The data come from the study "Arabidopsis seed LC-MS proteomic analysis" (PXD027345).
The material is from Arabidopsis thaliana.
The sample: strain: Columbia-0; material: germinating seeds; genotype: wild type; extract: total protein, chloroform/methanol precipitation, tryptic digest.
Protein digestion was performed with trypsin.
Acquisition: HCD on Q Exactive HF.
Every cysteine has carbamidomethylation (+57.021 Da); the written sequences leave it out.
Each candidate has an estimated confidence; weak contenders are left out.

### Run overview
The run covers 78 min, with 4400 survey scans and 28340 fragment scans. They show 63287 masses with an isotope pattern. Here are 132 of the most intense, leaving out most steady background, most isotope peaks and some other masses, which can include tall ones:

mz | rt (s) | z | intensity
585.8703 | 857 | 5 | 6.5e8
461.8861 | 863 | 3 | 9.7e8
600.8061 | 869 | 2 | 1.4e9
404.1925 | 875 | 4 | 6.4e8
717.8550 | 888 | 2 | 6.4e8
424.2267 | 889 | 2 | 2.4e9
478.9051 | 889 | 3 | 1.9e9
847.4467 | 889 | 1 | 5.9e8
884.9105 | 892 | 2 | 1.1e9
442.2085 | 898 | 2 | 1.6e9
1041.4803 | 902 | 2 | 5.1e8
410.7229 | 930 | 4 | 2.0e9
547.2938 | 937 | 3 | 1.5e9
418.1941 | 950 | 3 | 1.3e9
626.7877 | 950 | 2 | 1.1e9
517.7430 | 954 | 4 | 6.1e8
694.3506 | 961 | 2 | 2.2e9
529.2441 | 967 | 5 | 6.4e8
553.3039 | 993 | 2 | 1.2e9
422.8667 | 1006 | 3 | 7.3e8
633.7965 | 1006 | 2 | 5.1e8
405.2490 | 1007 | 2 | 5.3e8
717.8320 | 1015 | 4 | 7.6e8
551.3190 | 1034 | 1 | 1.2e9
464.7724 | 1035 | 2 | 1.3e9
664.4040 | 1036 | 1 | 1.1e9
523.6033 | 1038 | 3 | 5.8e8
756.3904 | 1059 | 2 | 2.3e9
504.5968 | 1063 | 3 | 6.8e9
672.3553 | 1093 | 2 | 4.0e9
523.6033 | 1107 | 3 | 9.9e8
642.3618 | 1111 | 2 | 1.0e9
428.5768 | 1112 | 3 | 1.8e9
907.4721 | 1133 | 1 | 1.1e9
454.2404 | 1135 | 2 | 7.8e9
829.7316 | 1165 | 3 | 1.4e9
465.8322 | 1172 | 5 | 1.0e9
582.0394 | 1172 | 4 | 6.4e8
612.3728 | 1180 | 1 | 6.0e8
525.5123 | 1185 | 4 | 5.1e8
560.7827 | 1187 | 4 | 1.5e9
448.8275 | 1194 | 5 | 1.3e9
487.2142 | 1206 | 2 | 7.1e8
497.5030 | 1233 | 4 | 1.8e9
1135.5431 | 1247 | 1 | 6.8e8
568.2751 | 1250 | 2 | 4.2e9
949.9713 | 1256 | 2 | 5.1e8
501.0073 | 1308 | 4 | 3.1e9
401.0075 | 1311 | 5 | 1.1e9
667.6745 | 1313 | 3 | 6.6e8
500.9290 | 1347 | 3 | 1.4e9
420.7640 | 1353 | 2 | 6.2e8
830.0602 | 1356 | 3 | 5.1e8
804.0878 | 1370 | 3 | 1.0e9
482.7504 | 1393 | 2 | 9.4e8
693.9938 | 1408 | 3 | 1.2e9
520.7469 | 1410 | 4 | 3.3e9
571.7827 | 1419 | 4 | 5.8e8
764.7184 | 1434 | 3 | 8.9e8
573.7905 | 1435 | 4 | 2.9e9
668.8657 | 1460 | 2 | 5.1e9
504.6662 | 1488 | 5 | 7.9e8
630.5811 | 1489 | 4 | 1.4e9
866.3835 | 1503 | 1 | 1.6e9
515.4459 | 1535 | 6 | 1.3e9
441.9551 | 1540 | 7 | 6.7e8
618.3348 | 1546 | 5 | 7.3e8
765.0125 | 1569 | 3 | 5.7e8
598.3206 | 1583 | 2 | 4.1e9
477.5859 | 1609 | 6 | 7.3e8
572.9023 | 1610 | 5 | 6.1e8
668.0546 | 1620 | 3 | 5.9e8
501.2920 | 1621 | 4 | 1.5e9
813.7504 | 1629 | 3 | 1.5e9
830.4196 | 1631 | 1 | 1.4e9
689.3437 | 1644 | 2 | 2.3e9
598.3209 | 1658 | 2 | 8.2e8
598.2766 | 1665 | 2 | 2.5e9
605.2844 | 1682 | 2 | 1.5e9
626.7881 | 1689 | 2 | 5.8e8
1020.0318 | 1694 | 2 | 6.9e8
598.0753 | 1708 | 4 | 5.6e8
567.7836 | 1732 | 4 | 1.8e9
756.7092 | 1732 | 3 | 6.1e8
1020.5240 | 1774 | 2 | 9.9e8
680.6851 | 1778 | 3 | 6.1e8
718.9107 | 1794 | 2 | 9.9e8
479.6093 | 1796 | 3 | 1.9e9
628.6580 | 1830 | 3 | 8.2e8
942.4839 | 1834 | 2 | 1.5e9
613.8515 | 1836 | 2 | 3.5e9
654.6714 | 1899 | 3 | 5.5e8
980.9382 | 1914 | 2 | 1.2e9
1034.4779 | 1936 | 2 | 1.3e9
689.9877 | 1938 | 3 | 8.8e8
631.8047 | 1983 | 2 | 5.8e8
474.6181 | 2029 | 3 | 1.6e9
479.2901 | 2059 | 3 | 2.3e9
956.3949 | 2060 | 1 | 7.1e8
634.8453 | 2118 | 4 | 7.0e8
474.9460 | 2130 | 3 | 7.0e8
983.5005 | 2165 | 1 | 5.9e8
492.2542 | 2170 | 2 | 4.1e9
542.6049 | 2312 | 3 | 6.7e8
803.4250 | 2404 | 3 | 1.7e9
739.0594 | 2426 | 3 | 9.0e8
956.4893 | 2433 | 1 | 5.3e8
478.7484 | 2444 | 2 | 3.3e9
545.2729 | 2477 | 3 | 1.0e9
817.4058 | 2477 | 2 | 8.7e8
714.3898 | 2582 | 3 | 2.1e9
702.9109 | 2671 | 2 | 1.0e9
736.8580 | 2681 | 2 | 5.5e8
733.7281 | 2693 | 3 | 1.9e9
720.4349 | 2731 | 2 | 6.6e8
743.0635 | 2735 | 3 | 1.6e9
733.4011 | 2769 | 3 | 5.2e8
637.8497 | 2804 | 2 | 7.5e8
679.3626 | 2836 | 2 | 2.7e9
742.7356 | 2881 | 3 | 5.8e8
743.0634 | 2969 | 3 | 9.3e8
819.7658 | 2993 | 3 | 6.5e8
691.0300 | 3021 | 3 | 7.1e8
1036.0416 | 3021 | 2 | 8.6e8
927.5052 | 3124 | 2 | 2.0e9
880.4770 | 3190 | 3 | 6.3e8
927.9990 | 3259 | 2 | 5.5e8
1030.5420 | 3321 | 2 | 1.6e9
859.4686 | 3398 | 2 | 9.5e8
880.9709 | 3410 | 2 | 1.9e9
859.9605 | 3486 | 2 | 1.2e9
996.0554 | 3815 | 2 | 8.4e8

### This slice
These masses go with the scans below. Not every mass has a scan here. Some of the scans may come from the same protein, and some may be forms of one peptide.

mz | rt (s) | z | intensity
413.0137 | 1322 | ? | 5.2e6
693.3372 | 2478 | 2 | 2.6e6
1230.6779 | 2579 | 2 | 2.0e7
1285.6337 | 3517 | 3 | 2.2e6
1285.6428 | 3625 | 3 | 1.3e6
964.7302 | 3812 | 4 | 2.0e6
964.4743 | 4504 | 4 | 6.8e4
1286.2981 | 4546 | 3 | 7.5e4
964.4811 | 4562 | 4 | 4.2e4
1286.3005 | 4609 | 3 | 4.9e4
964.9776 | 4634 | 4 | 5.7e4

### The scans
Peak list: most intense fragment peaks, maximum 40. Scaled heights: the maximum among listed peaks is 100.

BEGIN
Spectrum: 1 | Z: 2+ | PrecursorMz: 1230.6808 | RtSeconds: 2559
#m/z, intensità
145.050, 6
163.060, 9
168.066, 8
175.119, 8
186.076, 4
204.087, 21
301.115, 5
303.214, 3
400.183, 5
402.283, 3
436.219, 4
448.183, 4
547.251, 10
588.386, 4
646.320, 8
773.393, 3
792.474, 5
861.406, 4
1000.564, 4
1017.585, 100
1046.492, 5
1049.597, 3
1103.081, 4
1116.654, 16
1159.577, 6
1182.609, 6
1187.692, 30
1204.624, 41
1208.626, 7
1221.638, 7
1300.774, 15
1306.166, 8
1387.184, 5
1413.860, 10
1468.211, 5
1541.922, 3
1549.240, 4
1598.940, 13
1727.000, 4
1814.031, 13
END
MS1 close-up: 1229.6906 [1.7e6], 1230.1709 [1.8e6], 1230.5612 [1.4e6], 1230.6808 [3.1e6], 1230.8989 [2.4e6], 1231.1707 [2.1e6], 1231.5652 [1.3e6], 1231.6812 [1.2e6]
First choice: VFDGQVSQGQLIAVPQGFSVVKR via the M+1 peak
Est. probability: 99%
From: 12S seed storage protein CRA1 (CRA1, P15455)
Explained peaks: {"y1 +R": 175.119, "y2 +K": 303.214, "y3 +V": 402.283, "y5 +SV": 588.386, "y7 +GF": 792.474, "y9 +PQ": 1017.585, "y10 +V": 1116.654, "y11 +A": 1187.692, "y12 +I": 1300.774, "y13 +L": 1413.860, "y14 +Q": 1541.922, "y15 +G": 1598.940, "y16 +Q": 1727.000, "y17 +S": 1814.031, "y20(2+) +GQV": 1049.597, "b5": 547.251, "b6 +V": 646.320, "b8 +SQ": 861.406, "b10 +GQ": 1046.492, "b11 +L": 1159.577, "y9-17": 1000.564, "internal DGQ": 301.115, "internal DGQV": 400.183, "internal FDGQ": 448.183}

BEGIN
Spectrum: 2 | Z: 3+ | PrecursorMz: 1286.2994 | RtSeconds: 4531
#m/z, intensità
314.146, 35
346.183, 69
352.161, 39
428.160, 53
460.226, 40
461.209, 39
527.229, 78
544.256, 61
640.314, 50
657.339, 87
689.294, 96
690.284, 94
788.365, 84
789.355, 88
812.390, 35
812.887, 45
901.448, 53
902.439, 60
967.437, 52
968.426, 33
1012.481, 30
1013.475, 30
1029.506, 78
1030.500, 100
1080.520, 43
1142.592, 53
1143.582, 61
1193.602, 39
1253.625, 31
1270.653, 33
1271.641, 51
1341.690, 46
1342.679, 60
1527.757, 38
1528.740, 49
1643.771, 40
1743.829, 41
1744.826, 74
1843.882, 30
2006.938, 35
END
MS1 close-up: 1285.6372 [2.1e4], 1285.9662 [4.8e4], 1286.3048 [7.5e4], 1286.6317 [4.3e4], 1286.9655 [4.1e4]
First choice: QNAMVLPQWNAN(+0.98)ANAILYVTDGEAQIQIVNDN(+0.98)GNR
Est. probability: 30%
Also possible: QNAMVLPQWNANAN(+0.98)AILYVTDGEAQIQIVNDN(+0.98)GNR (20%); QNAMVLPQWNANANAILYVTDGEAQIQIVN(+0.98)DNGNR via the M+1 peak (20%); QNAMVLPQWN(+0.98)ANANAILYVTDGEAQIQIVNDN(+0.98)GNR (15%)
From: 12S seed storage protein CRA1 (CRA1, P15455)
Explained peaks, assuming the first: {"y3 +GNR": 346.183, "y4 +N(+0.98)": 461.209, "y6 +ND": 690.284, "y7 +V": 789.355, "y8 +I": 902.439, "y9 +Q": 1030.500, "y10 +I": 1143.582, "y11 +Q": 1271.641, "y12 +A": 1342.679, "y14 +GE": 1528.740, "y15 +D": 1643.771, "y16 +T": 1744.826, "y17 +V": 1843.882, "y18 +Y": 2006.938, "b3 +QNA": 314.146, "b5 +MV": 544.256, "b6 +L": 657.339, "b11": 1253.625, "y9-18": 1012.481, "y9-17": 1013.475, "b4-17": 428.160, "b5-17": 527.229, "b6-17": 640.314}

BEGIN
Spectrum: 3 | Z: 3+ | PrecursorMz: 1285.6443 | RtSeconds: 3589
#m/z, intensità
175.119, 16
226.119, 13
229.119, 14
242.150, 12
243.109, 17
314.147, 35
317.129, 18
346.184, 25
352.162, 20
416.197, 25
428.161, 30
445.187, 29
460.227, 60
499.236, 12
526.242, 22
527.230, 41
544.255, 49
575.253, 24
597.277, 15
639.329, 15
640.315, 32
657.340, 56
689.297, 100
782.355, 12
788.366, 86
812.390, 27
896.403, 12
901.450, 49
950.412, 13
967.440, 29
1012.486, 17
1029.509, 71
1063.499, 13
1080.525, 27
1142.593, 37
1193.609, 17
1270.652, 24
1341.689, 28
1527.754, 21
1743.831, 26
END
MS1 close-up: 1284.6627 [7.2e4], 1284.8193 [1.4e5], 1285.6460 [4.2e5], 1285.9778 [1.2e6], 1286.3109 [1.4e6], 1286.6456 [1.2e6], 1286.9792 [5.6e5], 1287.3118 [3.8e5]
First choice: QNAMVLPQWNANANAILYVTDGEAQIQIVNDNGNR
Est. probability: 99%
From: 12S seed storage protein CRA1 (CRA1, P15455)
Explained peaks: {"y1 +R": 175.119, "y3 +GN": 346.184, "y4 +N": 460.227, "y5 +D": 575.253, "y6 +N": 689.297, "y7 +V": 788.366, "y8 +I": 901.450, "y9 +Q": 1029.509, "y10 +I": 1142.593, "y11 +Q": 1270.652, "y12 +A": 1341.689, "y14 +GE": 1527.754, "y16 +TD": 1743.831, "b2 +QN": 243.109, "b3 +A": 314.147, "b4 +M": 445.187, "b5 +V": 544.255, "b6 +L": 657.340, "y9-17": 1012.486, "b4-17": 428.161, "b5-18": 526.242, "b5-17": 527.230, "b6-18": 639.329, "b6-17": 640.315, "internal PQ": 226.119, "internal QI": 242.150, "internal NAM": 317.129, "internal NAMV": 416.197, "internal PQWNA": 597.277}

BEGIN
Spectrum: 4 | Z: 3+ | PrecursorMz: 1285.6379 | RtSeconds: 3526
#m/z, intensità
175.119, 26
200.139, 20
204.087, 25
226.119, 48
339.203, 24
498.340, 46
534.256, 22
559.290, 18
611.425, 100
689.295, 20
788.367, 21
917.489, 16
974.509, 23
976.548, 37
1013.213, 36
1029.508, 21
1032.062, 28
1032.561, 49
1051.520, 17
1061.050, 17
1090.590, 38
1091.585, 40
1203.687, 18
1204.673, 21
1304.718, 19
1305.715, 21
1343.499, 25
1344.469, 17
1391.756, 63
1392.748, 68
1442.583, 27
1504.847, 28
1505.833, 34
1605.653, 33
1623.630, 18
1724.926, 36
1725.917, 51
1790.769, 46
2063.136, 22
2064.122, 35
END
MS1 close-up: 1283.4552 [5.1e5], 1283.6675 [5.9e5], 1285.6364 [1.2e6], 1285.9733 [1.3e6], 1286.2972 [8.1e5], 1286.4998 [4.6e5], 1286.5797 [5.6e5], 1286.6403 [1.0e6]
The same precursor as scan 3. The peaks in common include scan 3's y1, y6, y7 and y9.
First choice: QNAMVLPQWNANANAILYVTDGEAQIQIVNDNGNR
Est. probability: 60%
From: 12S seed storage protein CRA1 (CRA1, P15455), if the peptide is right
Explained peaks: {"y1 +R": 175.119, "y6": 689.295, "y7 +V": 788.367, "y9 +QI": 1029.508, "b9-17": 1051.520}

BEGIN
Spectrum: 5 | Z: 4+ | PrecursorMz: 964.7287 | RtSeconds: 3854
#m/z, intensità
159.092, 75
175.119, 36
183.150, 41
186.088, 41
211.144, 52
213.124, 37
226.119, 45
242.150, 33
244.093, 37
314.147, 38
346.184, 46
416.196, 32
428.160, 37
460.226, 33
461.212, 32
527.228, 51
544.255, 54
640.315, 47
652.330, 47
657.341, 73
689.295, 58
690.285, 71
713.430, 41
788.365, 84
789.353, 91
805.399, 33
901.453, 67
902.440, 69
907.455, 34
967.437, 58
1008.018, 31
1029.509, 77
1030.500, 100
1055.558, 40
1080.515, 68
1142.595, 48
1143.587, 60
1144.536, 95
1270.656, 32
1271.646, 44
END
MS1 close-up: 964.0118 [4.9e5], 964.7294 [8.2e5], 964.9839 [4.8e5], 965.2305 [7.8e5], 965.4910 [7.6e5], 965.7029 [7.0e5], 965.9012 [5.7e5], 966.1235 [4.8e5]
First choice: QNAMVLPQWNANANAILYVTDGEAQIQIVNDNGNR via the M+1 peak
Est. probability: 20%
Also possible: QNAMVLPQWNANANAILYVTDGEAQIQIVNDN(+0.98)GNR (20%); QNAMVLPQWNANAN(+0.98)AILYVTDGEAQIQIVNDNGNR (10%); QNAMVLPQWN(+0.98)ANANAILYVTDGEAQIQIVNDNGNR (10%)
From: 12S seed storage protein CRA1 (CRA1, P15455), if the peptide is right
Explained peaks, assuming the first: {"y1 +R": 175.119, "y3 +GN": 346.184, "y4 +N": 460.226, "y6 +ND": 689.295, "y7 +V": 788.365, "y8 +I": 901.453, "y9 +Q": 1029.509, "y10 +I": 1142.595, "y11 +Q": 1270.656, "b3 +QNA": 314.147, "b5 +MV": 544.255, "b6 +L": 657.341, "b4-17": 428.160, "b5-17": 527.228, "b6-17": 640.315, "internal LP-28": 183.150, "internal NA": 186.088, "internal LP": 211.144, "internal PQ": 226.119, "internal QI": 242.150, "internal NAMV": 416.196, "imm W": 159.092}

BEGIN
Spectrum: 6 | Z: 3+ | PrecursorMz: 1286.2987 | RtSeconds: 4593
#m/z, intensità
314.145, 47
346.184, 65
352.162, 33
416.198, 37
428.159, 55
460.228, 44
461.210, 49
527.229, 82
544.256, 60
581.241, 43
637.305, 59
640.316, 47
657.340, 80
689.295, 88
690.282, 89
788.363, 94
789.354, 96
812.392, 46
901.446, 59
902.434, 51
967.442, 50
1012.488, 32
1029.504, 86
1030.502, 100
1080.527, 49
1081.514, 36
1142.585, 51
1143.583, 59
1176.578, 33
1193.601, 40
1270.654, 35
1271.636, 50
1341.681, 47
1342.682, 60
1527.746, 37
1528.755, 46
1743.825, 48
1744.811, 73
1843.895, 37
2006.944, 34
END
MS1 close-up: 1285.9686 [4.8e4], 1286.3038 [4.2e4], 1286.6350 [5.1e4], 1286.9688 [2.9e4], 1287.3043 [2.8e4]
First choice: QNAMVLPQWNANANAILYVTDGEAQIQIVNDN(+0.98)GNR via the M+1 peak
Est. probability: 80%
From: 12S seed storage protein CRA1 (CRA1, P15455), if the peptide is right
Explained peaks: {"y3 +GNR": 346.184, "y4 +N(+0.98)": 461.210, "y6 +ND": 690.282, "y7 +V": 789.354, "y8 +I": 902.434, "y9 +Q": 1030.502, "y10 +I": 1143.583, "y11 +Q": 1271.636, "y12 +A": 1342.682, "y14 +GE": 1528.755, "y16 +TD": 1744.811, "y17 +V": 1843.895, "y18 +Y": 2006.944, "b3 +QNA": 314.145, "b5 +MV": 544.256, "b6 +L": 657.340, "y9-18": 1012.488, "b4-17": 428.159, "b5-17": 527.229, "b6-17": 640.316, "internal NAMV": 416.198}

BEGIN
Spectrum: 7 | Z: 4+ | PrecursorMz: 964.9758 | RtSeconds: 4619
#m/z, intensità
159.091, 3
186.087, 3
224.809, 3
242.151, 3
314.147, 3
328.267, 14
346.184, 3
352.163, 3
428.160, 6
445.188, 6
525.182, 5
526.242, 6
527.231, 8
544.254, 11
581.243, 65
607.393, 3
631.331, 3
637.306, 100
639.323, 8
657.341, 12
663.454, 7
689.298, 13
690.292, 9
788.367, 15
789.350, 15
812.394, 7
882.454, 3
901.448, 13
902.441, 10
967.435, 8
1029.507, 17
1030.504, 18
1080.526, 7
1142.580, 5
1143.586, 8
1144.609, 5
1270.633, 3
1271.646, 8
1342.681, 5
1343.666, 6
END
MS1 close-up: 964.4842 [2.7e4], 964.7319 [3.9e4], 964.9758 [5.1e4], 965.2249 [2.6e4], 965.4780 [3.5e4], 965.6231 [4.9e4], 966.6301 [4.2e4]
First choice: QNAMVLPQWNANAN(+0.98)AILYVTDGEAQ(+0.98)IQIVNDNGNR
Est. probability: 10%
Also possible: QNAMVLPQWN(+0.98)ANANAILYVTDGEAQIQIVNDNGNR via the M+1 peak (10%); QNAMVLPQWNAN(+0.98)ANAILYVTDGEAQIQIVNDNGNR via the M+1 peak (10%); QNAMVLPQWN(+0.98)ANANAILYVTDGEAQ(+0.98)IQIVNDNGNR (10%)
From: 12S seed storage protein CRA1 (CRA1, P15455), if the peptide is right
Explained peaks, assuming the first: {"y3 +GNR": 346.184, "y6 +NDN": 689.298, "y7 +V": 788.367, "y8 +I": 901.448, "y9 +Q": 1029.507, "y10 +I": 1142.580, "y11 +Q(+0.98)": 1271.646, "y12 +A": 1342.681, "b3 +QNA": 314.147, "b4 +M": 445.188, "b5 +V": 544.254, "b6 +L": 657.341, "b8 +PQ": 882.454, "y21-18(2+)": 1143.586, "b4-17": 428.160, "b5-18": 526.242, "b5-17": 527.231, "b6-18": 639.323, "imm W": 159.091, "y9+i": 1030.504}

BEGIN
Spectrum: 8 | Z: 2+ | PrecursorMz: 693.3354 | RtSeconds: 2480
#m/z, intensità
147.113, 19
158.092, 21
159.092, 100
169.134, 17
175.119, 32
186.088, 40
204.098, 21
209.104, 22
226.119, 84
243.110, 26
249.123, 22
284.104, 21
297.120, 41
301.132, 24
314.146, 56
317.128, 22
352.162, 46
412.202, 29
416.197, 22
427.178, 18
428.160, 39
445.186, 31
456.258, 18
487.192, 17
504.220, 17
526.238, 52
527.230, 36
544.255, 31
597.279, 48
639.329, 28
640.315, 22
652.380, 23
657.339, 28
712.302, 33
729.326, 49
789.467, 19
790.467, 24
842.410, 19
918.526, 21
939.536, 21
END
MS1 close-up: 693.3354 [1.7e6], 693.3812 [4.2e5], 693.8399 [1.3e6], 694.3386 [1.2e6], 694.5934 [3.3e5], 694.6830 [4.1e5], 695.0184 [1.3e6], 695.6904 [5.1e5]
Compared with scan 3, the neutral mass is about 2469.25 Da lighter. The peaks in common include scan 3's b2, b3, b4, b5 and b6.
First choice: QNAMVLPQWNAN
Est. probability: 99%
From: 12S seed storage protein CRA1 (CRA1, P15455)
Explained peaks: {"y2 +AN": 204.098, "y4 +WN": 504.220, "y6 +PQ": 729.326, "y7 +L": 842.410, "b2 +QN": 243.110, "b3 +A": 314.146, "b4 +M": 445.186, "b5 +V": 544.255, "b6 +L": 657.339, "y2-18": 186.088, "y4-17": 487.192, "y6-17": 712.302, "b3-17": 297.120, "b4-18": 427.178, "b4-17": 428.160, "b5-17": 527.230, "b6-18": 639.329, "b6-17": 640.315, "internal PQ": 226.119, "internal WN": 301.132, "internal NAM": 317.128, "internal NAMV": 416.197, "internal PQWN": 526.238, "internal PQWNA": 597.279, "imm W": 159.092}

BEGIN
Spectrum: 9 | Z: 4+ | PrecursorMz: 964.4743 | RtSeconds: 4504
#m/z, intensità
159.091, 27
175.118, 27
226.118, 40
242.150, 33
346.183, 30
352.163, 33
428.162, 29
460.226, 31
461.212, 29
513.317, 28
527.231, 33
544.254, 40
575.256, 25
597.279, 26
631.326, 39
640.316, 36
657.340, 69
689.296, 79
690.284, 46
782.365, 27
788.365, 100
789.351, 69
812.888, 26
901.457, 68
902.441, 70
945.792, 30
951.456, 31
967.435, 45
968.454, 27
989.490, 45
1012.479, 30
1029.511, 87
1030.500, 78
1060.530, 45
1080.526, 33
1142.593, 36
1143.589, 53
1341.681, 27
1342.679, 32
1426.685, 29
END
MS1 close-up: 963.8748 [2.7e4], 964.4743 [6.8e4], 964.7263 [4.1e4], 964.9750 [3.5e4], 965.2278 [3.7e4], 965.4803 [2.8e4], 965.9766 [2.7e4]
The same neutral mass as scan 3, at another charge, but 15 min later. The peaks in common include that scan's y4, y5, y6, y7, y8, y9, y10 and y12.
First choice: QNAMVLPQWNANANAILYVTDGEAQIQIVNDNGNR
Est. probability: 90%
From: 12S seed storage protein CRA1 (CRA1, P15455)
Explained peaks: {"y1 +R": 175.118, "y3 +GN": 346.183, "y4 +N": 460.226, "y5 +D": 575.256, "y6 +N": 689.296, "y7 +V": 788.365, "y8 +I": 901.457, "y9 +Q": 1029.511, "y10 +I": 1142.593, "y12 +AQ": 1341.681, "b5": 544.254, "b6 +L": 657.340, "y9-17": 1012.479, "y15-18(2+)": 812.888, "b4-17": 428.162, "b5-17": 527.231, "b6-17": 640.316, "internal PQ": 226.118, "internal QI": 242.150, "internal PQWNA": 597.279, "imm W": 159.091, "y12+i": 1342.679}

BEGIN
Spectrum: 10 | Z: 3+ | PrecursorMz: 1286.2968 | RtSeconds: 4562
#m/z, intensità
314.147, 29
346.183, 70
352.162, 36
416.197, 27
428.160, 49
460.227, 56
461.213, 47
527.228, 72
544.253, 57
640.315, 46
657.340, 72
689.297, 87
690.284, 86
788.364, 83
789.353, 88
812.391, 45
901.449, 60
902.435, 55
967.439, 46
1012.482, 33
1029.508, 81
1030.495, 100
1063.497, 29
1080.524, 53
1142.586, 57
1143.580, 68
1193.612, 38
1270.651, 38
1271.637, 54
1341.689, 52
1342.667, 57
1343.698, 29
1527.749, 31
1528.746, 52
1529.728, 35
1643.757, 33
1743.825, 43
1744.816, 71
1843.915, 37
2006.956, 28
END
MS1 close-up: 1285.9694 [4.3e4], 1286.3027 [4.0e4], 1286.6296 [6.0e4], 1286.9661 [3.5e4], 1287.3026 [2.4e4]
First choice: QNAMVLPQWNANAN(+0.98)AILYVTDGEAQIQIVNDN(+0.98)GNR
Est. probability: 15%
Also possible: QNAMVLPQWN(+0.98)ANANAILYVTDGEAQIQIVNDN(+0.98)GNR (15%); QNAMVLPQWNAN(+0.98)ANAILYVTDGEAQIQIVNDN(+0.98)GNR (15%); QNAMVLPQWNANAN(+0.98)AILYVTDGEAQ(+0.98)IQIVNDNGNR (5%)
Positional isomers that this scan does not fully resolve.
From: 12S seed storage protein CRA1 (CRA1, P15455), if the peptide is right
Explained peaks, assuming the first: {"y3 +GNR": 346.183, "y4 +N(+0.98)": 461.213, "y6 +ND": 690.284, "y7 +V": 789.353, "y8 +I": 902.435, "y9 +Q": 1030.495, "y10 +I": 1143.580, "y11 +Q": 1271.637, "y12 +A": 1342.667, "y14 +GE": 1528.746, "y15 +D": 1643.757, "y16 +T": 1744.816, "y18 +YV": 2006.956, "b3 +QNA": 314.147, "b5 +MV": 544.253, "b6 +L": 657.340, "y9-18": 1012.482, "b4-17": 428.160, "b5-17": 527.228, "b6-17": 640.315, "internal NAMV": 416.197}

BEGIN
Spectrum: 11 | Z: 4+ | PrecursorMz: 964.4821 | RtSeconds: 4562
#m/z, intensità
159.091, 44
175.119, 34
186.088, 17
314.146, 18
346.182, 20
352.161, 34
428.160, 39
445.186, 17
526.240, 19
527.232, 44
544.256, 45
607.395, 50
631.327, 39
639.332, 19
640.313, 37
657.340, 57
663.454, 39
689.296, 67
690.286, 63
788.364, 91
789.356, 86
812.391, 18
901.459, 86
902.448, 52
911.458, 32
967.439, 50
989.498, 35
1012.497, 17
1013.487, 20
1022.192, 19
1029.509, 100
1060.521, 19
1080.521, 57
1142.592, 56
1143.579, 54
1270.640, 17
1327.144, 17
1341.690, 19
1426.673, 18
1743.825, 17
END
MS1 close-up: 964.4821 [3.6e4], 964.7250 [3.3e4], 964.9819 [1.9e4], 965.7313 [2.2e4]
The same neutral mass as scan 3, at another charge, but 16 min later. The peaks in common include scan 3's y6, y7, y8, y9, y10, y11, y12 and y16.
First choice: QNAMVLPQWNANANAILYVTDGEAQIQIVNDNGNR
Est. probability: 90%
From: 12S seed storage protein CRA1 (CRA1, P15455)
Explained peaks: {"y1 +R": 175.119, "y3 +GN": 346.182, "y6 +NDN": 689.296, "y7 +V": 788.364, "y8 +I": 901.459, "y9 +Q": 1029.509, "y10 +I": 1142.592, "y11 +Q": 1270.640, "y12 +A": 1341.690, "y16": 1743.825, "b3 +QNA": 314.146, "b4 +M": 445.186, "b5 +V": 544.256, "b6 +L": 657.340, "y21-17(2+)": 1143.579, "b4-17": 428.160, "b5-18": 526.240, "b5-17": 527.232, "b6-18": 639.332, "b6-17": 640.313, "internal NA": 186.088, "imm W": 159.091}

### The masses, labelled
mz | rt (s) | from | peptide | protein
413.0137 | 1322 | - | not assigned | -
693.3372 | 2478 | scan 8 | QNAMVLPQWNAN | CRA1
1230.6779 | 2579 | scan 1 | VFDGQVSQGQLIAVPQGFSVVKR via the M+1 peak | CRA1
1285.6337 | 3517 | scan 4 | QNAMVLPQWNANANAILYVTDGEAQIQIVNDNGNR (uncertain) | CRA1, if the peptide is right
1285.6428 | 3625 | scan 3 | QNAMVLPQWNANANAILYVTDGEAQIQIVNDNGNR | CRA1
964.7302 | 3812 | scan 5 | QNAMVLPQWNANANAILYVTDGEAQIQIVNDNGNR via the M+1 peak (only a guess) | CRA1, if the peptide is right
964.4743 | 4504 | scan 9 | QNAMVLPQWNANANAILYVTDGEAQIQIVNDNGNR | CRA1
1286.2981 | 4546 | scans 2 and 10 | QNAMVLPQWNAN(+0.98)ANAILYVTDGEAQIQIVNDN(+0.98)GNR (modification uncertain) | CRA1
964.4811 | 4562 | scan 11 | QNAMVLPQWNANANAILYVTDGEAQIQIVNDNGNR | CRA1
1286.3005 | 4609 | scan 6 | QNAMVLPQWNANANAILYVTDGEAQIQIVNDN(+0.98)GNR via the M+1 peak (uncertain) | CRA1, if the peptide is right
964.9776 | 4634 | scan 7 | QNAMVLPQWNANAN(+0.98)AILYVTDGEAQ(+0.98)IQIVNDNGNR (only a guess) | CRA1, if the peptide is right

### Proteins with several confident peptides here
- Scans 1, 2, 3, 8, 9 and 11: 3 peptides of 12S seed storage protein CRA1 (CRA1, P15455). These scans cover residues 338-395 of its 472 residues. Scans 4, 5, 6, 7 and 10 may belong here too.